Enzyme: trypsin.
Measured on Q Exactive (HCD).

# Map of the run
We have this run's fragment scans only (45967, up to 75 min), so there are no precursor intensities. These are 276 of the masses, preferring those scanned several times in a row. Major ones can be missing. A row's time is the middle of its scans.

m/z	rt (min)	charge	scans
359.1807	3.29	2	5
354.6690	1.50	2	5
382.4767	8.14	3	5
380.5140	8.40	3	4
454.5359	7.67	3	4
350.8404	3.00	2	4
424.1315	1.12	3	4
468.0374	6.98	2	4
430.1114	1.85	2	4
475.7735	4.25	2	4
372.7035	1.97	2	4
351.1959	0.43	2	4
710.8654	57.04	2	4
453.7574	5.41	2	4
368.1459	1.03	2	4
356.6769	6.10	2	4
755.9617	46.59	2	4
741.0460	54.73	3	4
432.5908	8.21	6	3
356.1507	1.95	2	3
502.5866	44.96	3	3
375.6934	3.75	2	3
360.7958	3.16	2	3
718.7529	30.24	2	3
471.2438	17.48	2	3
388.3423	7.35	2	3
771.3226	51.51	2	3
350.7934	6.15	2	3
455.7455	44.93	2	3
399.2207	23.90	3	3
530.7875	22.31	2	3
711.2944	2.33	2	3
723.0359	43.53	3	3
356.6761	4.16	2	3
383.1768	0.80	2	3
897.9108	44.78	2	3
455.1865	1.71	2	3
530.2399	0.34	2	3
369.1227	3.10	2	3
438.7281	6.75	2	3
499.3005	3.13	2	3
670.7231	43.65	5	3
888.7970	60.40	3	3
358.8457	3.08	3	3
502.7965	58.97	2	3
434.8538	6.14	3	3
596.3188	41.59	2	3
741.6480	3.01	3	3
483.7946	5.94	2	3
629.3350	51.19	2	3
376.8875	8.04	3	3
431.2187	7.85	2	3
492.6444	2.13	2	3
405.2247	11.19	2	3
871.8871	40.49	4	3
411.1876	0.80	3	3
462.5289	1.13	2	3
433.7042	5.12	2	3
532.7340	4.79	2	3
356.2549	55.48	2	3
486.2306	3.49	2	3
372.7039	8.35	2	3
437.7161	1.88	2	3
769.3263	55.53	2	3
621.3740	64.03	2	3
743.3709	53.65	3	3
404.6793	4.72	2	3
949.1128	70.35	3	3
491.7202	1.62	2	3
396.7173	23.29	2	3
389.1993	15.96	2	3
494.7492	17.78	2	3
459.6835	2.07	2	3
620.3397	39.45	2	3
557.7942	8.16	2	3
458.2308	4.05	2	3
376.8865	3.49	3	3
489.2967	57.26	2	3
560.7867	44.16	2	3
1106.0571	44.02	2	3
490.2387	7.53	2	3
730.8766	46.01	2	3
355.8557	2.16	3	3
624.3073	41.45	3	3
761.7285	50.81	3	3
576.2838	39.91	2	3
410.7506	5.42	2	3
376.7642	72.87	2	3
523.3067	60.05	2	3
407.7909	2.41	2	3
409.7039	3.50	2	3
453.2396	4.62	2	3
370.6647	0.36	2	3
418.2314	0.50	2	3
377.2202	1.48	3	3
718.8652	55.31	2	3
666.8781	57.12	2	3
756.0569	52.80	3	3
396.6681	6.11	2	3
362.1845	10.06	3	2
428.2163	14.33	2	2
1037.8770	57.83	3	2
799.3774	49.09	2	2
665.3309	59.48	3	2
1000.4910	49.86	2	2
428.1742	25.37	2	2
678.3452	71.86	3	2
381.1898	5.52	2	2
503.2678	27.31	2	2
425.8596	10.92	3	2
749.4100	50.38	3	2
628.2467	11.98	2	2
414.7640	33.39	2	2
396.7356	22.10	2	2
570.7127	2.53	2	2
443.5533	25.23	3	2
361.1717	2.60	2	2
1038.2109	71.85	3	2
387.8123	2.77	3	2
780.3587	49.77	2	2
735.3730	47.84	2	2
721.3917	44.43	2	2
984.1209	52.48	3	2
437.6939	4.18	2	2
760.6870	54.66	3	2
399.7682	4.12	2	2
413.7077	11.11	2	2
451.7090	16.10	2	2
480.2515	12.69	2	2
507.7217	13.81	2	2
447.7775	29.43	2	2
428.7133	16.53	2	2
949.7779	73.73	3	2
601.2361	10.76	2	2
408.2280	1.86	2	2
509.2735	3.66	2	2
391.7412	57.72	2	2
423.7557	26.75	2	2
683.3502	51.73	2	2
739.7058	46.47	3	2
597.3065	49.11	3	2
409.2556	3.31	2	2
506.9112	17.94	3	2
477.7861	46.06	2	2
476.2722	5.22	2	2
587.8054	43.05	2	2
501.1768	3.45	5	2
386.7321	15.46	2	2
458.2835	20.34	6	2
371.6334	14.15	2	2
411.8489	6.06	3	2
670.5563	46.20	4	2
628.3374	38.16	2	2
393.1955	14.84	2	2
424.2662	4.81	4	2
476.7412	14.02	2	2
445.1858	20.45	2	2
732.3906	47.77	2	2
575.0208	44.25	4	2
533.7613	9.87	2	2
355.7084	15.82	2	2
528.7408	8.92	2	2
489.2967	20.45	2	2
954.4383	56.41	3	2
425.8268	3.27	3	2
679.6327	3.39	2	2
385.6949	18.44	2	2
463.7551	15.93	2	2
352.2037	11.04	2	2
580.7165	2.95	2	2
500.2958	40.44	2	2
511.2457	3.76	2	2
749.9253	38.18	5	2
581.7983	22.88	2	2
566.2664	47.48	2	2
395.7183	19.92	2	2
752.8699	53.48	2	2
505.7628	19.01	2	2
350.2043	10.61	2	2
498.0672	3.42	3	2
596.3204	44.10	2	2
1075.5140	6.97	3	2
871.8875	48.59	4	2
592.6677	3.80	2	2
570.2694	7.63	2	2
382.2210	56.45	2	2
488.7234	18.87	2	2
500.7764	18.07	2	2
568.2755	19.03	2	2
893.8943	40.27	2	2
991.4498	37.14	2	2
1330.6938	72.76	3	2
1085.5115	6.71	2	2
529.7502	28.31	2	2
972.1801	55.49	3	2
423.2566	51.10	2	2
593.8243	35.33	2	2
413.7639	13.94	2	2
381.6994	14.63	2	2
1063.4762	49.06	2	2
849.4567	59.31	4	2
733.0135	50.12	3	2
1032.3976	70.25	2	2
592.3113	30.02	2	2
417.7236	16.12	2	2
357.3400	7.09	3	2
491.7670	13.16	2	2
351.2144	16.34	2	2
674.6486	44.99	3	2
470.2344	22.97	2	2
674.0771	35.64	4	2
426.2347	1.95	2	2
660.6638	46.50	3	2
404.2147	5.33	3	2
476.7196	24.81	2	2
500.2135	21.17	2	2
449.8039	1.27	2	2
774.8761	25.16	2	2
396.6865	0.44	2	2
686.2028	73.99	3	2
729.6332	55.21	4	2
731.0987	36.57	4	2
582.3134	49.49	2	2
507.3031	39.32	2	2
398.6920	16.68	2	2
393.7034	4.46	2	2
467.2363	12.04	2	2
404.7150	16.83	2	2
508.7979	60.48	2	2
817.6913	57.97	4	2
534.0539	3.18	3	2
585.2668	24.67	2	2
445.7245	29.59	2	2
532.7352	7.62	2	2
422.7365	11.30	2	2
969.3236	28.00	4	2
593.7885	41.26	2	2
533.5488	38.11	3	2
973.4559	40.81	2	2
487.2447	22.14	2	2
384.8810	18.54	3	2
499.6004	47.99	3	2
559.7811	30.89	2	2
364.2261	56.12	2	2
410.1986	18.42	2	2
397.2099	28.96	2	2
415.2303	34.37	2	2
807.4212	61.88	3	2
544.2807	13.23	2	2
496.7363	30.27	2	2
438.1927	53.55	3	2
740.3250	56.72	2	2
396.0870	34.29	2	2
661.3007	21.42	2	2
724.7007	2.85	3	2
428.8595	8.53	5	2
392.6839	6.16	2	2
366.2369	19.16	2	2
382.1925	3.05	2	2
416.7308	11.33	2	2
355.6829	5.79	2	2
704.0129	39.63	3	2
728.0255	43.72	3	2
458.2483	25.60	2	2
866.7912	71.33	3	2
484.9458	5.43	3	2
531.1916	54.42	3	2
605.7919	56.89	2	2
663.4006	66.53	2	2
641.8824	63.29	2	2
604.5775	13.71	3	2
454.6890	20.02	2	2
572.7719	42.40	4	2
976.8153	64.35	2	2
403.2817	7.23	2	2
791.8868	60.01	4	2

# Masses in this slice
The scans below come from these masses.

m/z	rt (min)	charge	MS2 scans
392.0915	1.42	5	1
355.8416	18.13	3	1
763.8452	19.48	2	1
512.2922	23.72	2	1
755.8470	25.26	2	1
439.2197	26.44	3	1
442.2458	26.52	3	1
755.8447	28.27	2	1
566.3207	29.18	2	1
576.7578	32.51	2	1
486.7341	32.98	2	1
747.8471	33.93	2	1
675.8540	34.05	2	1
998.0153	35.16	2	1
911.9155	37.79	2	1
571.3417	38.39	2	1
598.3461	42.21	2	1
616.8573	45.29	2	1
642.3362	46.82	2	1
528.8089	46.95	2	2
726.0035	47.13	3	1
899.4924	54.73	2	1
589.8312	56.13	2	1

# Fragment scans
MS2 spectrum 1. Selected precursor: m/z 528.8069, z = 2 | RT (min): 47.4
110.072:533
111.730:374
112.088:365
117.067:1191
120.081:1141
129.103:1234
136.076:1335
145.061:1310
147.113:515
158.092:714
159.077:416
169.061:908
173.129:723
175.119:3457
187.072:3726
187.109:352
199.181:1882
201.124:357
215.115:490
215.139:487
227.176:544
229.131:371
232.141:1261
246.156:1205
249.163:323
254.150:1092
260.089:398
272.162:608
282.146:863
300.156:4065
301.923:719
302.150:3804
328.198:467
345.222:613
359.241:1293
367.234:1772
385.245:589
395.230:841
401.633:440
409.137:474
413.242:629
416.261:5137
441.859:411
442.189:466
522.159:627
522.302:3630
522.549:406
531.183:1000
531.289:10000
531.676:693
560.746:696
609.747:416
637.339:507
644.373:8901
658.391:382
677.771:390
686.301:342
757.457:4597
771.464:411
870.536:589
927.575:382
Labelled peaks:
- imm(R-NH3), 112.088
- y1-NH3, 158.092
- a2, 159.077
- b2-H2O, 169.061
- y1, 175.119
- b2, 187.072
- LL-CO internal, 199.181
- y2-NH3, 215.115
- LL internal, 227.176
- y2, 232.141
- a3, 272.162
- b3-H2O, 282.146
- b3, 300.156
- y3-NH3, 328.198
- y3, 345.222
- a4, 385.245
- b4-H2O, 395.230
- b4, 413.242
- y4, 416.261
- y5, 531.289
- y6, 644.373
- y7, 757.457
- y8, 870.536
Putative IDs:
- EGLLIDAIGR: 0.99

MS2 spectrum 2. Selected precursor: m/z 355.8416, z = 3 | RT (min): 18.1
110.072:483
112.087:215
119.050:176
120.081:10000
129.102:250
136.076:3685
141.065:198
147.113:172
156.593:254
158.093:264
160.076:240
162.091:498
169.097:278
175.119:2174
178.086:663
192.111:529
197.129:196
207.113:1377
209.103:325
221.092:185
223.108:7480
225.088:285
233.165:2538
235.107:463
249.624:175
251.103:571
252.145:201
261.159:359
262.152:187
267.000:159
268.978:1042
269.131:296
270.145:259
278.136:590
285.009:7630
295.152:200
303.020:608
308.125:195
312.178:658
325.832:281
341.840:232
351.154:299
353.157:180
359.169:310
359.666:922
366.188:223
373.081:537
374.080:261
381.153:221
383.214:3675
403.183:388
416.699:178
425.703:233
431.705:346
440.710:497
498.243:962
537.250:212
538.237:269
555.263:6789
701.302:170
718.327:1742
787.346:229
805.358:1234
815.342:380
Labelled peaks:
- imm(H), 110.072
- imm(R-NH3), 112.087
- imm(F), 120.081
- imm(Y), 136.076
- y2(2+), 156.593
- y1-NH3, 158.093
- y1, 175.119
- y3(2+), 192.111
- FS-CO internal, 207.113
- AH internal, 209.103
- YG internal, 221.092
- SY-CO internal, 223.108
- a2, 233.165
- FS internal, 235.107
- y4(2+), 249.624
- SY internal, 251.103
- b2, 261.159
- y5-H2O(2+), 269.131
- y5(2+), 278.136
- y2-NH3, 295.152
- SYG internal, 308.125
- y2, 312.178
- y6-NH3(2+), 351.154
- y6(2+), 359.666
- y3-NH3, 366.188
- GDAH internal, 381.153
- y3, 383.214
- y7(2+), 403.183
- y4, 498.243
- y5-H2O, 537.250
- y5-NH3, 538.237
- y5, 555.263
- y6-NH3, 701.302
- y6, 718.327
- y7-H2O, 787.346
- y7, 805.358
Putative IDs:
- LFSYGDAHR: 0.99

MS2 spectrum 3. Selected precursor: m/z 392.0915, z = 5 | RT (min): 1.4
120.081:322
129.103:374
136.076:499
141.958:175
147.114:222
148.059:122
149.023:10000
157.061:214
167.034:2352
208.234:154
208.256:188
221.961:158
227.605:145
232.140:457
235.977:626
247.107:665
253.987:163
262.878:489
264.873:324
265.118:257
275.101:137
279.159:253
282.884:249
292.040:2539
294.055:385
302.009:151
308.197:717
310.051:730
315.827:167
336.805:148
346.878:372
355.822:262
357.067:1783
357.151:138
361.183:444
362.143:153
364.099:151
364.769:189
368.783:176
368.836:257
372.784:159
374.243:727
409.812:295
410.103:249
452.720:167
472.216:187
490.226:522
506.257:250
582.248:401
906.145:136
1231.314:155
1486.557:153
Labelled peaks: -
Putative IDs: no peptide assigned

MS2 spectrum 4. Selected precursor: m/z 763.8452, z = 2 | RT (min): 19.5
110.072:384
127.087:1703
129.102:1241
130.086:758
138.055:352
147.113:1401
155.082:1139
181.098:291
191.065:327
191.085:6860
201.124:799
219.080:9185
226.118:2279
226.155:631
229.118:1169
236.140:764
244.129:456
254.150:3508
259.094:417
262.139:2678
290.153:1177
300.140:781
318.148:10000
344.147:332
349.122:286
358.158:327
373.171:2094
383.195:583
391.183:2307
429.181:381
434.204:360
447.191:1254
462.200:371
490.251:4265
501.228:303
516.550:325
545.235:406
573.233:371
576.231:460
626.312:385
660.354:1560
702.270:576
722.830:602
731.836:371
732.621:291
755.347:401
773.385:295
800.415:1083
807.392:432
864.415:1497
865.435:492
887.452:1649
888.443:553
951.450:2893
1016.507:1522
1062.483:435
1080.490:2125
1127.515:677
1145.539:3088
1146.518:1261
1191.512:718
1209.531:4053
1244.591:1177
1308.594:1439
Labelled peaks:
- y1-H2O, 129.102
- y1-NH3, 130.086
- y1, 147.113
- b2-CH4SO, 155.082
- a2, 191.085
- VE-CO internal, 201.124
- b2, 219.080
- VE internal, 229.118
- y2-H2O, 244.129
- b3-CH4SO, 254.150
- EE internal, 259.094
- y2, 262.139
- a3, 290.153
- b3-H2O, 300.140
- b3, 318.148
- VED internal, 344.147
- VEE internal, 358.158
- y3-H2O, 373.171
- b4-CH4SO, 383.195
- y3, 391.183
- b4-H2O, 429.181
- b4, 447.191
- y4, 490.251
- b5, 576.231
- y6, 660.354
- b7-H2O, 702.270
- precursor-CH4SO(2+), 731.836
- y8-CH4SO, 800.415
- y7, 807.392
- y8, 864.415
- y9-CH4SO, 887.452
- y9, 951.450
- y10-H2O, 1062.483
- y10, 1080.490
- y11-CH4SO, 1145.539
- y11-H2O, 1191.512
- y11, 1209.531
- y12, 1308.594
Putative IDs:
- M(+15.99)AVEESGM(+15.99)GIVEDK: 0.99

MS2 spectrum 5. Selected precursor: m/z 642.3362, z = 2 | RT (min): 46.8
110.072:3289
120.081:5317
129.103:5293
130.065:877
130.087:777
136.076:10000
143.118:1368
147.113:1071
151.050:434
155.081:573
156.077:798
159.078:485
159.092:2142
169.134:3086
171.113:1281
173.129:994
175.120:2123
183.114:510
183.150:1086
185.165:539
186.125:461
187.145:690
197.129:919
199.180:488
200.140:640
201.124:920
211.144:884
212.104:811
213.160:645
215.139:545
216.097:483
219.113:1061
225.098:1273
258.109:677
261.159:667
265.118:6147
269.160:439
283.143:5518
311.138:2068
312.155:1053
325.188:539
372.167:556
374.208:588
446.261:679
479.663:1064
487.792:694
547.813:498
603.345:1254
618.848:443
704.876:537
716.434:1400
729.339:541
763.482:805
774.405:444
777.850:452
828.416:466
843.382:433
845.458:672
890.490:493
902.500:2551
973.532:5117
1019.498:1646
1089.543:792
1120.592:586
Labelled peaks:
- imm(F), 120.081
- imm(Y), 136.076
- y1, 175.120
- AGE internal, 258.109
- a2, 283.143
- b2, 311.138
- y5, 603.345
- y6, 716.434
- y7, 845.458
- y8, 902.500
- y9, 973.532
- y10, 1120.592
Putative IDs:
- YFAGELSIIDR: 0.99

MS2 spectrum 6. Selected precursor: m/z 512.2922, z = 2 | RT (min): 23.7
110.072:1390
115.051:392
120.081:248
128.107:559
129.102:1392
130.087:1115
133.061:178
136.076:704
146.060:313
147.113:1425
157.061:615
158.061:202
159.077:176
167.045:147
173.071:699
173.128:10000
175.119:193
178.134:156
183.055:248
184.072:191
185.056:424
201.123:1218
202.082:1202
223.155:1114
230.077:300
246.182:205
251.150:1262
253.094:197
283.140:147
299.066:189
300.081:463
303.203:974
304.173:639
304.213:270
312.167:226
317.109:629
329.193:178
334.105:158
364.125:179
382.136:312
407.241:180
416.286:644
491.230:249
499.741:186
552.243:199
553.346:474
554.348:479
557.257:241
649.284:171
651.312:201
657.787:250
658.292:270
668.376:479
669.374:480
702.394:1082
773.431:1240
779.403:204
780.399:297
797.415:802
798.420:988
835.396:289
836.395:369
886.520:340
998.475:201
Labelled peaks:
- imm(H), 110.072
- imm(Y), 136.076
- y1, 175.119
- a2, 223.155
- b2, 251.150
- b3-H2O, 304.173
- y3-NH3, 312.167
- y3, 329.193
- y6, 702.394
- y7, 773.431
- y8, 886.520
Putative IDs:
- HLAPYLPGR: 0.80

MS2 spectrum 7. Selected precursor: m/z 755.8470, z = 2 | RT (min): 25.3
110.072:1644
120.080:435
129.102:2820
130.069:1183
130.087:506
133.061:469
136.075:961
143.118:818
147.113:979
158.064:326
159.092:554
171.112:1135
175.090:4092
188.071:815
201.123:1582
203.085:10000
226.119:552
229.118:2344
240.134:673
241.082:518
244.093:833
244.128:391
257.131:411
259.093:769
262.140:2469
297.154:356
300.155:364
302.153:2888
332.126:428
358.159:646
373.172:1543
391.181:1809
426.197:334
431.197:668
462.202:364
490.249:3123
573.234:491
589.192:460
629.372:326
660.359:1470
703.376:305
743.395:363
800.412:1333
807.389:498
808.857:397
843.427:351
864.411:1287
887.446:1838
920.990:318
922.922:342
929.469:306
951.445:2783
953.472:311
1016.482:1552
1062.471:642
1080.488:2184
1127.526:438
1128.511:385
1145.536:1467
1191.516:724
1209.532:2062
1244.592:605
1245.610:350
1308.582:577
Compared with scan 4, this peptide measures about 16.00 Da lighter. The peaks in common include that scan's y4, y6, y7, y8, y9, y10, y11 and y12. Shifted by that mass: that scan's b2 to 203.085, b3 to 302.153, b4 to 431.197.
Labelled peaks:
- y1-H2O, 129.102
- y1-NH3, 130.087
- AV-CO internal, 143.118
- y1, 147.113
- AV internal, 171.112
- a2, 175.090
- VE-CO internal, 201.123
- b2, 203.085
- VE internal, 229.118
- EE-H2O internal, 241.082
- y2-H2O, 244.128
- EE internal, 259.093
- y2, 262.140
- AVE internal, 300.155
- b3, 302.153
- VEE internal, 358.159
- y3-H2O, 373.172
- y3, 391.181
- b4, 431.197
- y4, 490.249
- y6, 660.359
- y7-CH4SO, 743.395
- y8-CH4SO, 800.412
- y7, 807.389
- y8, 864.411
- y9-CH4SO, 887.446
- y9, 951.445
- y10-H2O, 1062.471
- y10, 1080.488
- y11-CH4SO, 1145.536
- y11-H2O, 1191.516
- y11, 1209.532
- y12, 1308.582
Putative IDs:
- MAVEESGM(+15.99)GIVEDK: 0.99

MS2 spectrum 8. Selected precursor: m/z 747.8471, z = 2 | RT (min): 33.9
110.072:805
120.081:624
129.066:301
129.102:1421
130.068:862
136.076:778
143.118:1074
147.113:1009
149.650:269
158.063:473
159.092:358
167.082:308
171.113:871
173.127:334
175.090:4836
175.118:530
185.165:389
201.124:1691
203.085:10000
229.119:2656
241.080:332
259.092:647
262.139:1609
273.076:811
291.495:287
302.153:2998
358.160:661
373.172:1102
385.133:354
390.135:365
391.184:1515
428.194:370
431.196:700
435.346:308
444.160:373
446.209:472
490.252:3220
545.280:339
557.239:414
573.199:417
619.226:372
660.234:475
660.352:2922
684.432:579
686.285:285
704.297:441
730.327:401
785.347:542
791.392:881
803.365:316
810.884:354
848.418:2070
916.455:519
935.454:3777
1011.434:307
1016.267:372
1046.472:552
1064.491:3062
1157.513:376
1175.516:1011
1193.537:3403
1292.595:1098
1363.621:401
Against scan 7, this peptide measures about 16.00 Da lighter. Recurring here: scan 7's b2, b3, b4, y1, y2, y3, y4 and y6. Shifted by that mass: scan 7's y7 to 791.392, y8 to 848.418, y9 to 935.454, y10 to 1064.491, y11 to 1193.537.
Labelled peaks:
- y1-H2O, 129.102
- AV-CO internal, 143.118
- y1, 147.113
- AV internal, 171.113
- a2, 175.090
- VE-CO internal, 201.124
- b2, 203.085
- VE internal, 229.119
- EE-H2O internal, 241.080
- EE internal, 259.092
- y2, 262.139
- b3, 302.153
- VEE internal, 358.160
- y3-H2O, 373.172
- y3, 391.184
- b4, 431.196
- y4, 490.252
- y6, 660.352
- b7-H2O, 686.285
- b7, 704.297
- y7, 791.392
- y8, 848.418
- y9, 935.454
- y10-H2O, 1046.472
- y10, 1064.491
- y11-H2O, 1175.516
- y11, 1193.537
- y12, 1292.595
Putative IDs:
- MAVEESGMGIVEDK: 0.99

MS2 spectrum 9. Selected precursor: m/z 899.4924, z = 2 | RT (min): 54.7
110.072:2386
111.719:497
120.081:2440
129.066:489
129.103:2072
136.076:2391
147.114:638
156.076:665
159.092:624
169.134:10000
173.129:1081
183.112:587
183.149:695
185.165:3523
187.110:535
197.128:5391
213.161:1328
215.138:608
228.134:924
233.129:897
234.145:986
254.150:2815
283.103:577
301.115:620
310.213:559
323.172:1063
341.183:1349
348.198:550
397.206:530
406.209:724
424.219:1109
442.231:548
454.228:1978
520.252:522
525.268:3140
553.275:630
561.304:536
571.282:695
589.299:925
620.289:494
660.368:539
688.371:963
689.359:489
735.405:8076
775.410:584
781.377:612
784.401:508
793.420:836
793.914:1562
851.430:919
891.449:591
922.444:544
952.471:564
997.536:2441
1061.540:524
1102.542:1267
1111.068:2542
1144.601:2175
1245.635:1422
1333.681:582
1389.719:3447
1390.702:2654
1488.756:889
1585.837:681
Labelled peaks:
- imm(F), 120.081
- AG internal, 129.066
- y1-H2O, 129.103
- imm(Y), 136.076
- y1, 147.114
- VP-CO internal, 169.134
- a2, 185.165
- VP internal, 197.128
- b2, 213.161
- y2, 234.145
- PVG internal, 254.150
- b3, 310.213
- PVGS internal, 341.183
- y3, 397.206
- PVGST internal, 442.231
- y4, 454.228
- y5, 525.268
- PVGSTF internal, 589.299
- y7, 735.405
- y15-H2O(2+), 784.401
- y15(2+), 793.420
- y15(2+) isotope, 793.914
- y9, 997.536
- y10, 1144.601
- y11, 1245.635
- y13, 1389.719
- y14, 1488.756
- y15, 1585.837
Putative IDs:
- LVPVGSTFVYPIAGYSK: 0.99

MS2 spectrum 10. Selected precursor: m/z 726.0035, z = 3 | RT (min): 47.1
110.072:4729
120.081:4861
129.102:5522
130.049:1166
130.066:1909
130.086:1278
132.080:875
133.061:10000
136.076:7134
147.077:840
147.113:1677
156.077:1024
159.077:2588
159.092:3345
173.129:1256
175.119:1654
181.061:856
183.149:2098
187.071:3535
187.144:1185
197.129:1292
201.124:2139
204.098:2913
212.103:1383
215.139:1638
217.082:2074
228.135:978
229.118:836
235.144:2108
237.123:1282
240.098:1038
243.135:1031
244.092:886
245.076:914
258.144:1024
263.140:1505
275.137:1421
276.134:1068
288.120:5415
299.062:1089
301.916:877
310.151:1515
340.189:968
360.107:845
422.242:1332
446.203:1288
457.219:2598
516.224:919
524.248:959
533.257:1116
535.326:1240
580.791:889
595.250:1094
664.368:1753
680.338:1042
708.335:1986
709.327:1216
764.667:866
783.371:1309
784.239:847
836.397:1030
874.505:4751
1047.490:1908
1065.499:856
Labelled peaks:
- imm(F), 120.081
- y1-H2O, 129.102
- y1-NH3, 130.086
- imm(Y), 136.076
- y1, 147.113
- b2, 159.077
- y2-NH3, 258.144
- b3, 288.120
- PIE internal, 340.189
- y3, 422.242
- y4, 535.326
- y5, 664.368
- y7, 874.505
Putative IDs:
- TGEIDM(+15.99)TYNNM(+15.99)PIELFQK: 0.90

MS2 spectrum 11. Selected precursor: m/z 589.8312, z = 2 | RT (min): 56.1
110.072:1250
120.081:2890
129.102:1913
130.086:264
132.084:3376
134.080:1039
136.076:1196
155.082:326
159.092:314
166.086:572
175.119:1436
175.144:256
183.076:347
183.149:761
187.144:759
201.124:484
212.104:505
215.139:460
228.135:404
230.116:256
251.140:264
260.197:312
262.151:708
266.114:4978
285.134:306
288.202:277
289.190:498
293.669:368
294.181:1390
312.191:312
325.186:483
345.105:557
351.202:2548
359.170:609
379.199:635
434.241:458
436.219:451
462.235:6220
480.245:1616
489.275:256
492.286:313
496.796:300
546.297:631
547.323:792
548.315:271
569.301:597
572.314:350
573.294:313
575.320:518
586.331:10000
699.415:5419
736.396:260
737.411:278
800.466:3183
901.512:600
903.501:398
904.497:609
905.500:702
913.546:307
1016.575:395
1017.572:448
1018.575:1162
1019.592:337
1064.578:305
Labelled peaks:
- GP internal, 155.082
- y1, 175.119
- LT-CO internal, 187.144
- LS internal, 201.124
- PN internal, 212.104
- LT internal, 215.139
- NL internal, 228.135
- y2, 262.151
- b3, 266.114
- y5(2+), 293.669
- PLT-H2O internal, 294.181
- PLT internal, 312.191
- LPN internal, 325.186
- a4, 351.202
- b4, 379.199
- b5-H2O, 462.235
- b5, 480.245
- y4, 489.275
- y9-H2O(2+), 496.796
- y5-NH3, 569.301
- b6-H2O, 575.320
- y5, 586.331
- y6, 699.415
- y7, 800.466
- y8, 913.546
Putative IDs:
- (-17.03)-QGPLTLPNLSR: 0.99

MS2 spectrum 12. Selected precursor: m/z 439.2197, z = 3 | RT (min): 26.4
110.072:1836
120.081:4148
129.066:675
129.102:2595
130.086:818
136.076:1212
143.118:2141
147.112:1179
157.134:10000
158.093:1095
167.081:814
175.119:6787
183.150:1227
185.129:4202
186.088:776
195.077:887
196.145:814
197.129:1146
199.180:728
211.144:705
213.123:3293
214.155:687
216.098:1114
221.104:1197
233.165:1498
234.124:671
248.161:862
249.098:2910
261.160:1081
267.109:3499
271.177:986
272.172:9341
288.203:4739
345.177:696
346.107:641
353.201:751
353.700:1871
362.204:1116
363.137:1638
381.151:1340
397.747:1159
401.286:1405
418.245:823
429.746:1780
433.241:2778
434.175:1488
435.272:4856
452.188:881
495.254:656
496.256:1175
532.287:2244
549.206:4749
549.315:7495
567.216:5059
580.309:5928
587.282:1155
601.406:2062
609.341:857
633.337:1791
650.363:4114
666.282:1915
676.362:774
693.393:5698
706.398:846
Labelled peaks:
- imm(H), 110.072
- imm(F), 120.081
- y1-NH3, 158.093
- y1, 175.119
- NA internal, 186.088
- TN internal, 216.098
- FI-CO internal, 233.165
- b2-H2O, 249.098
- FI internal, 261.160
- b2, 267.109
- y2-NH3, 271.177
- y2, 288.203
- b3, 381.151
- y3-NH3, 418.245
- b4-H2O, 434.175
- y3, 435.272
- b4, 452.188
- y4-NH3, 532.287
- b5-H2O, 549.206
- y4, 549.315
- b5, 567.216
- y5-NH3, 633.337
- y5, 650.363
- b6, 666.282
Putative IDs:
- EHNADVTNFIR: 0.99

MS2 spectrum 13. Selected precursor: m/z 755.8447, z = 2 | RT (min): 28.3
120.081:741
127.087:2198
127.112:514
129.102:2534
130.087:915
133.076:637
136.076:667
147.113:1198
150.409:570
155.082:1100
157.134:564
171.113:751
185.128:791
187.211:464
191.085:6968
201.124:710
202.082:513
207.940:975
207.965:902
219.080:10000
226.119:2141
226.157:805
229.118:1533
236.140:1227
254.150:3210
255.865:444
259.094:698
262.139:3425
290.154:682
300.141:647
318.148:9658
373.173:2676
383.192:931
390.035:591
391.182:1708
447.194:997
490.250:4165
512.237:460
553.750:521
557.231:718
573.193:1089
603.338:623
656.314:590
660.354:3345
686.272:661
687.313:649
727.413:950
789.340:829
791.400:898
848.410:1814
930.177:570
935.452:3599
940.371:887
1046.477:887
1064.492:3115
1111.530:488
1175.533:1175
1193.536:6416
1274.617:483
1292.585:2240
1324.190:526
The same precursor as scan 7, but 3 min later. A modification may sit on another residue here, which would move the fragments between the two sites. Recurring here: that scan's y1, y2, y3, y4 and y6.
Labelled peaks:
- y1-H2O, 129.102
- y1-NH3, 130.087
- y1, 147.113
- b2-CH4SO, 155.082
- AV internal, 171.113
- a2, 191.085
- VE-CO internal, 201.124
- b2, 219.080
- VE internal, 229.118
- b3-CH4SO, 254.150
- EE internal, 259.094
- y2, 262.139
- a3, 290.154
- b3-H2O, 300.141
- b3, 318.148
- y3-H2O, 373.173
- b4-CH4SO, 383.192
- y3, 391.182
- b4, 447.194
- y4, 490.250
- b5-CH4SO, 512.237
- y5, 603.338
- y6, 660.354
- y7, 791.400
- y8, 848.410
- y9, 935.452
- y10-H2O, 1046.477
- y10, 1064.492
- y11-H2O, 1175.533
- y11, 1193.536
Putative IDs:
- M(+15.99)AVEESGMGIVEDK: 0.99

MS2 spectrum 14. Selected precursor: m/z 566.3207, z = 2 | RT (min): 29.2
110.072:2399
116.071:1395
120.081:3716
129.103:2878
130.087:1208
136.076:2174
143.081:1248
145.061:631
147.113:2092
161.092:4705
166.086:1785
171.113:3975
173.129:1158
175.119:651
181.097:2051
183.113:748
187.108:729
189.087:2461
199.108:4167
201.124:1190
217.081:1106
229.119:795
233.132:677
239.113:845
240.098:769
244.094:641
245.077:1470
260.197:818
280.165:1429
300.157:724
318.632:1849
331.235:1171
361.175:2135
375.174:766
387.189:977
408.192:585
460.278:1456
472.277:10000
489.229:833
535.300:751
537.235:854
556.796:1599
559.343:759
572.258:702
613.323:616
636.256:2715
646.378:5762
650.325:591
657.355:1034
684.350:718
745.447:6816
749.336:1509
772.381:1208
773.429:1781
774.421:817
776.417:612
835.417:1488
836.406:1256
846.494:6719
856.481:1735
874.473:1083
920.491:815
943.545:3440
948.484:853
Labelled peaks:
- y1-H2O, 129.103
- y1-NH3, 130.087
- y1, 147.113
- a2, 161.092
- PT-CO internal, 171.113
- TV-CO internal, 173.129
- PT-H2O internal, 181.097
- TV-H2O internal, 183.113
- VS internal, 187.108
- b2, 189.087
- PT internal, 199.108
- TV internal, 201.124
- VE internal, 229.119
- y2, 260.197
- VEA internal, 300.157
- y3, 331.235
- b4, 387.189
- y4, 460.278
- y9(2+), 472.277
- y5, 559.343
- PTVSVE internal, 613.323
- y6, 646.378
- y7, 745.447
- y8, 846.494
- y9, 943.545
Putative IDs:
- TSPTVSVEALK: 0.99

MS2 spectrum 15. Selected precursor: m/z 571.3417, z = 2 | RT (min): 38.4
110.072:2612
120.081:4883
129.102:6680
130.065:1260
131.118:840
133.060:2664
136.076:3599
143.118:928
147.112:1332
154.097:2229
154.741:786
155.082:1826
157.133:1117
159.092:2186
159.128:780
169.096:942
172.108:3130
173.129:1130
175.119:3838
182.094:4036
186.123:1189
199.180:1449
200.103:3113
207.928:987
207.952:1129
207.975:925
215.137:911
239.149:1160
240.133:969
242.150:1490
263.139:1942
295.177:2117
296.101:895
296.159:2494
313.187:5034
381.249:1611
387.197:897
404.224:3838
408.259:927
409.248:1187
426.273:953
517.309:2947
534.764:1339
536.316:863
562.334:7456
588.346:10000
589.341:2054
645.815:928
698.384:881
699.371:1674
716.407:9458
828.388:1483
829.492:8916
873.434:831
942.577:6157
Labelled peaks:
- a2, 172.108
- y1, 175.119
- b2-H2O, 182.094
- b2, 200.103
- IT internal, 215.137
- LQ internal, 242.150
- b3-H2O, 295.177
- b3-NH3, 296.159
- b3, 313.187
- y3-NH3, 387.197
- y3, 404.224
- b4-H2O, 408.259
- b4-NH3, 409.248
- b4, 426.273
- y4, 517.309
- b5-H2O, 536.316
- precursor-H2O(2+), 562.334
- y5, 588.346
- y6-NH3, 699.371
- y6, 716.407
- y7, 829.492
- y8, 942.577
Putative IDs:
- QALLQAITQR: 0.99

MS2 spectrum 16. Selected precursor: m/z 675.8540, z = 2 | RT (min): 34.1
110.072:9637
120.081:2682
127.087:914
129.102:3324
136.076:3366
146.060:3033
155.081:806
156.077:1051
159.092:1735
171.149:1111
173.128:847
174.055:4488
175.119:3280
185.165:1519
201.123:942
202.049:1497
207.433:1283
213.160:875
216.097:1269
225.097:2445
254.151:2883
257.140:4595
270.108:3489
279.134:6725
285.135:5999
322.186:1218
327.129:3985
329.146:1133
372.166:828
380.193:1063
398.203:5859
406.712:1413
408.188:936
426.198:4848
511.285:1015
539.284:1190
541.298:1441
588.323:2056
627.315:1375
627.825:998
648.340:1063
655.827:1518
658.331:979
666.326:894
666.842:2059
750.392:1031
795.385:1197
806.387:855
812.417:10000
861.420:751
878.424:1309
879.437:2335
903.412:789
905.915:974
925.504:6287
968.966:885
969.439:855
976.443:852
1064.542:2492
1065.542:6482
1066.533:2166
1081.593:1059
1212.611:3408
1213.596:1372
Labelled peaks:
- imm(H), 110.072
- a2, 127.087
- b2, 155.081
- imm(W), 159.092
- y1, 175.119
- VI-CO internal, 185.165
- VI internal, 213.160
- HS internal, 225.097
- b3, 270.108
- b4, 327.129
- GDGV internal, 329.146
- y6-NH3(2+), 398.203
- y6(2+), 406.712
- b5-H2O, 408.188
- b5, 426.198
- a6, 511.285
- b6, 539.284
- y9(2+), 541.298
- y4, 588.323
- y11(2+), 627.315
- b7-H2O, 658.331
- precursor-H2O(2+), 666.842
- y6-NH3, 795.385
- y6, 812.417
- y7, 925.504
- y9, 1081.593
Putative IDs:
- PGDGVIHSWLNR: 0.99

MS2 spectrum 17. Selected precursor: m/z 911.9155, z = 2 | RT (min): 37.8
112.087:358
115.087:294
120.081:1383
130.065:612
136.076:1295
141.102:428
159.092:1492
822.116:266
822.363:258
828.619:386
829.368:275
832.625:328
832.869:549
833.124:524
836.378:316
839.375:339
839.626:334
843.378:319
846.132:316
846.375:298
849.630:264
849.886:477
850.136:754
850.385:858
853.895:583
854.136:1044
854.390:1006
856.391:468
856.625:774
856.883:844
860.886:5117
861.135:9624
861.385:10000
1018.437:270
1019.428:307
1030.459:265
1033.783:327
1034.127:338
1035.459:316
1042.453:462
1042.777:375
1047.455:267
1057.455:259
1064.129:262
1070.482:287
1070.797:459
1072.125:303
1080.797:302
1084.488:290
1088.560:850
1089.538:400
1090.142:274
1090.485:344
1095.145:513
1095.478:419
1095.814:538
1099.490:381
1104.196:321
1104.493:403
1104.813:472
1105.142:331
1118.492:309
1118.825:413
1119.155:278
Labelled peaks: -
Putative IDs: no confident match

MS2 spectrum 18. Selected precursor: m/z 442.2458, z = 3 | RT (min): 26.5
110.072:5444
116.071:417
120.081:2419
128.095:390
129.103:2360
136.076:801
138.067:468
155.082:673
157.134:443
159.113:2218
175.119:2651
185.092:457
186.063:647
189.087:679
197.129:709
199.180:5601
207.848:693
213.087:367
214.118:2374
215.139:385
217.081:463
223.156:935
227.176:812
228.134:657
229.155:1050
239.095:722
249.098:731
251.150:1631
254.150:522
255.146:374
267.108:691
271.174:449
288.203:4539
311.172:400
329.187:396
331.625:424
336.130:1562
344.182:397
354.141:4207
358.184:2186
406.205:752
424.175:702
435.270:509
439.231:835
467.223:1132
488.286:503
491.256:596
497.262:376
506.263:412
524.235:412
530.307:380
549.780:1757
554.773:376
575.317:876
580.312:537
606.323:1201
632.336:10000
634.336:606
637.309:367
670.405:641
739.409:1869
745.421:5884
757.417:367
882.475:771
Labelled peaks:
- imm(H), 110.072
- y1, 175.119
- SE-CO internal, 189.087
- a2, 199.180
- SE internal, 217.081
- HL-CO internal, 223.156
- b2, 227.176
- EH-H2O internal, 249.098
- HL internal, 251.150
- EH internal, 267.108
- y2-NH3, 271.174
- y2, 288.203
- SEH-H2O internal, 336.130
- SEH internal, 354.141
- LSEH internal, 467.223
- y4, 488.286
- y9-H2O(2+), 497.262
- y9(2+), 506.263
- y10(2+), 549.780
- y5, 575.317
- b5, 580.312
- y11(2+), 606.323
- y6, 632.336
- y7, 745.421
- y8, 882.475
Putative IDs:
- LLSEHLGSAEIR: 0.99

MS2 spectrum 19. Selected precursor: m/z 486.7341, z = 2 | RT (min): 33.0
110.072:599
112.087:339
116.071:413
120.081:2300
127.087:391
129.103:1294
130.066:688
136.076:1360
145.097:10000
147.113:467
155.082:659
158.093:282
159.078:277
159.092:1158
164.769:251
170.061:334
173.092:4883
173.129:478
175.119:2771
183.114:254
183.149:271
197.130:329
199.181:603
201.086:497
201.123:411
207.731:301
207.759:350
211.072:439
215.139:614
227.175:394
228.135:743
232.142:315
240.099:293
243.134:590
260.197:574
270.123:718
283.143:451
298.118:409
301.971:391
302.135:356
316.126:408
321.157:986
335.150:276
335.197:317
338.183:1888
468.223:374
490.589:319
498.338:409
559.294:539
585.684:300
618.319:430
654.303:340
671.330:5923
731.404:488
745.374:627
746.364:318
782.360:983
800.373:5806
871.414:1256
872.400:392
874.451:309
Labelled peaks:
- imm(R-NH3), 112.087
- imm(F), 120.081
- imm(Y), 136.076
- a2, 145.097
- b2-H2O, 155.082
- y1-NH3, 158.093
- imm(W), 159.092
- b2, 173.092
- y1, 175.119
- AE internal, 201.086
- b3, 302.135
- y2-NH3, 321.157
- y2, 338.183
- y3-NH3, 468.223
- y4-NH3, 654.303
- y4, 671.330
- y5-H2O, 782.360
- y5, 800.373
- y6, 871.414
Putative IDs:
- TAEWFYR: 0.85

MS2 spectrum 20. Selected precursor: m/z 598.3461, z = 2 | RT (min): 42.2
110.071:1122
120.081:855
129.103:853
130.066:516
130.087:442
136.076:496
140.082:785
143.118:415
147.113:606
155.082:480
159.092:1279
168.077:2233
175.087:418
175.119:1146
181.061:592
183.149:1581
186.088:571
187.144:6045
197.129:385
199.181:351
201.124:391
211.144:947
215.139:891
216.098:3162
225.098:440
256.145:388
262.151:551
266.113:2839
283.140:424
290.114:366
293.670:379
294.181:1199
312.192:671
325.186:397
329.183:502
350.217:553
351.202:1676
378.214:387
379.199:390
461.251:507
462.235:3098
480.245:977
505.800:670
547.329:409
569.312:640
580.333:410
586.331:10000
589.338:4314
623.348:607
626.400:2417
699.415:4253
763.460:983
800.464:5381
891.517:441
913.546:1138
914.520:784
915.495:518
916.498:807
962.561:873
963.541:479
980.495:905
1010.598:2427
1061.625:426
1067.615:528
Relative to scan 11, this peptide measures about 17.03 Da heavier. Shared peaks include scan 11's y1, y2, y5, y5(2+), y6, y7 and y8. Moved by the same mass: scan 11's b3 to 283.140.
Labelled peaks:
- GP internal, 155.082
- b2-H2O, 168.077
- y1, 175.119
- PL-CO internal, 183.149
- b2, 186.088
- LT-CO internal, 187.144
- LT-H2O internal, 197.129
- LS internal, 201.124
- PL internal, 211.144
- LT internal, 215.139
- y2, 262.151
- b3-NH3, 266.113
- b3, 283.140
- y5(2+), 293.670
- PLT-H2O internal, 294.181
- PLT internal, 312.192
- LPN internal, 325.186
- b4-H2O, 378.214
- b4-NH3, 379.199
- b5-NH3, 480.245
- y9(2+), 505.800
- y5, 586.331
- precursor-H2O(2+), 589.338
- y6, 699.415
- y7, 800.464
- y8, 913.546
- y9, 1010.598
- y10, 1067.615
Putative IDs:
- QGPLTLPNLSR: 0.99

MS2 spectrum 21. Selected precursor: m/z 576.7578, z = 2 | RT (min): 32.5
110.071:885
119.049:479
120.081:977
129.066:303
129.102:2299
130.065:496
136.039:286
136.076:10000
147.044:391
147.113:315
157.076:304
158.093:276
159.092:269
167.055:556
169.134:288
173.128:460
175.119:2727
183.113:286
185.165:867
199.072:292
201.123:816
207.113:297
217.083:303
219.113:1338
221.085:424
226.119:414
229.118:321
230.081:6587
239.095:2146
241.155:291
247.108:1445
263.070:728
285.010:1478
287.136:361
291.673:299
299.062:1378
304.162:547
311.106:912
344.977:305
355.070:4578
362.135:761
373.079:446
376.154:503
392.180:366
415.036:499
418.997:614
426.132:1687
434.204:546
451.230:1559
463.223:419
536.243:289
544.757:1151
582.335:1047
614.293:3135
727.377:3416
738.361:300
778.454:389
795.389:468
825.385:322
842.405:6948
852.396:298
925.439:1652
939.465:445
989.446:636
Labelled peaks:
- imm(F), 120.081
- imm(Y), 136.076
- y1-NH3, 158.093
- y1, 175.119
- DL-CO internal, 201.123
- DL internal, 229.118
- b2-CH4SO, 247.108
- M(+15.99)D internal, 263.070
- y2-NH3, 287.136
- y2, 304.162
- b2, 311.106
- b3-CH4SO, 362.135
- M(+15.99)DL internal, 376.154
- DLY internal, 392.180
- b3, 426.132
- y3-NH3, 434.204
- y3, 451.230
- precursor-CH4SO(2+), 544.757
- y4, 614.293
- y5, 727.377
- y6-NH3, 825.385
- y6, 842.405
- y7-CH4SO, 925.439
- y7, 989.446
Putative IDs:
- YM(+15.99)DLYFER: 0.99

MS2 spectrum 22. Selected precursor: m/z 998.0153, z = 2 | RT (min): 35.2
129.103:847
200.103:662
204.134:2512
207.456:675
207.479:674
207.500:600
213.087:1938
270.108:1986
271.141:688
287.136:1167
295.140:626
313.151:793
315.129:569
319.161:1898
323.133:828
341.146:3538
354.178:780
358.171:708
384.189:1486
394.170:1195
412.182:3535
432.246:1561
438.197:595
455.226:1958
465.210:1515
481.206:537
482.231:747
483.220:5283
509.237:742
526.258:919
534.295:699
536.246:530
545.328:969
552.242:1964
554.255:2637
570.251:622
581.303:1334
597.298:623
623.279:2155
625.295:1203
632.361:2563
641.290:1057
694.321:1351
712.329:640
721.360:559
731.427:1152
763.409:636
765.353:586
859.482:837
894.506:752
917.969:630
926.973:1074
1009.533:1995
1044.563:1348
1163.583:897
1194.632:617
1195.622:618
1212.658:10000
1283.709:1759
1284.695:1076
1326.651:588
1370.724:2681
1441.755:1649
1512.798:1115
Labelled peaks:
- y1-H2O, 129.103
- GAA internal, 200.103
- y2, 204.134
- PD internal, 213.087
- PDG internal, 270.108
- GAAA internal, 271.141
- DGAA internal, 315.129
- y3, 319.161
- APDG internal, 341.146
- PAGQ internal, 354.178
- a5, 384.189
- b5-H2O, 394.170
- b5, 412.182
- y4, 432.246
- a6, 455.226
- b6-H2O, 465.210
- PAGQQ internal, 482.231
- b6, 483.220
- a7, 526.258
- b7-H2O, 536.246
- y5, 545.328
- b7, 554.255
- PAGQQV internal, 581.303
- a8, 597.298
- b8, 625.295
- y6, 632.361
- b9-H2O, 694.321
- b9, 712.329
- y7, 731.427
- b10-H2O, 765.353
- y8, 859.482
- y20-H2O(2+), 917.969
- y20(2+), 926.973
- y10, 1044.563
- y12-H2O, 1194.632
- y12-NH3, 1195.622
- y12, 1212.658
- y13, 1283.709
- y14, 1370.724
- y15, 1441.755
- y16, 1512.798
Putative IDs:
- AAPDGAAASAPAGQQVSLLDGK: 0.99

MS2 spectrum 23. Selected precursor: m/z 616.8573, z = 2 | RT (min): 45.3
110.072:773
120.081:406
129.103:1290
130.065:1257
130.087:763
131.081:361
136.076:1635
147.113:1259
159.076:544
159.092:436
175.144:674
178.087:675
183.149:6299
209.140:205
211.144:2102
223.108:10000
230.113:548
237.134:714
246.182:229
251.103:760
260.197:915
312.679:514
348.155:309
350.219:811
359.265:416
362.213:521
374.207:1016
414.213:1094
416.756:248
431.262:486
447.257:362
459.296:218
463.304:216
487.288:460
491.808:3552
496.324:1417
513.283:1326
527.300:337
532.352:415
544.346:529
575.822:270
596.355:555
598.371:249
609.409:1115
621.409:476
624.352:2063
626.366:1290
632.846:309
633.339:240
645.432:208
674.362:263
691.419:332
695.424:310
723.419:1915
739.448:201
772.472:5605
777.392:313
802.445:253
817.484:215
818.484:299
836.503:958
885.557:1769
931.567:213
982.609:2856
Labelled peaks:
- imm(H), 110.072
- y1-H2O, 129.103
- y1-NH3, 130.087
- imm(Y), 136.076
- y1, 147.113
- PI-CO internal, 183.149
- HV-CO internal, 209.140
- PI internal, 211.144
- a2, 223.108
- HV internal, 237.134
- b2, 251.103
- y2, 260.197
- b3, 348.155
- LHV internal, 350.219
- y3, 359.265
- YPI internal, 374.207
- YLH internal, 414.213
- LHVL internal, 463.304
- PIYL internal, 487.288
- y8(2+), 491.808
- y4, 496.324
- YLHV internal, 513.283
- IYLH internal, 527.300
- y5, 609.409
- PIYLH internal, 624.352
- PIYLHV internal, 723.419
- y6, 772.472
- y7, 885.557
- y8, 982.609
Putative IDs:
- SYPIYLHVLK: 0.99

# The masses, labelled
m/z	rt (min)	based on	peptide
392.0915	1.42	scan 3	not assigned
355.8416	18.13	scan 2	LFSYGDAHR
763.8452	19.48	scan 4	M(+15.99)AVEESGM(+15.99)GIVEDK
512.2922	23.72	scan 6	HLAPYLPGR (uncertain)
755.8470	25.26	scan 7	MAVEESGM(+15.99)GIVEDK
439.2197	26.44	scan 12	EHNADVTNFIR
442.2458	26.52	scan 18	LLSEHLGSAEIR
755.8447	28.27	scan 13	M(+15.99)AVEESGMGIVEDK
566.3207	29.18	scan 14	TSPTVSVEALK
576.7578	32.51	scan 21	YM(+15.99)DLYFER
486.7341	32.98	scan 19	TAEWFYR
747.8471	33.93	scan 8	MAVEESGMGIVEDK
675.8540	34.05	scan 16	PGDGVIHSWLNR
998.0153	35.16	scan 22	AAPDGAAASAPAGQQVSLLDGK
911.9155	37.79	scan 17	not assigned
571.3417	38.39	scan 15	QALLQAITQR
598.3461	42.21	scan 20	QGPLTLPNLSR
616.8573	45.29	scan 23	SYPIYLHVLK
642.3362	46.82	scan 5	YFAGELSIIDR
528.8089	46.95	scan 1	EGLLIDAIGR
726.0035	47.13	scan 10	TGEIDM(+15.99)TYNNM(+15.99)PIELFQK
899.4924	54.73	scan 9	LVPVGSTFVYPIAGYSK
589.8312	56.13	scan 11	(-17.03)-QGPLTLPNLSR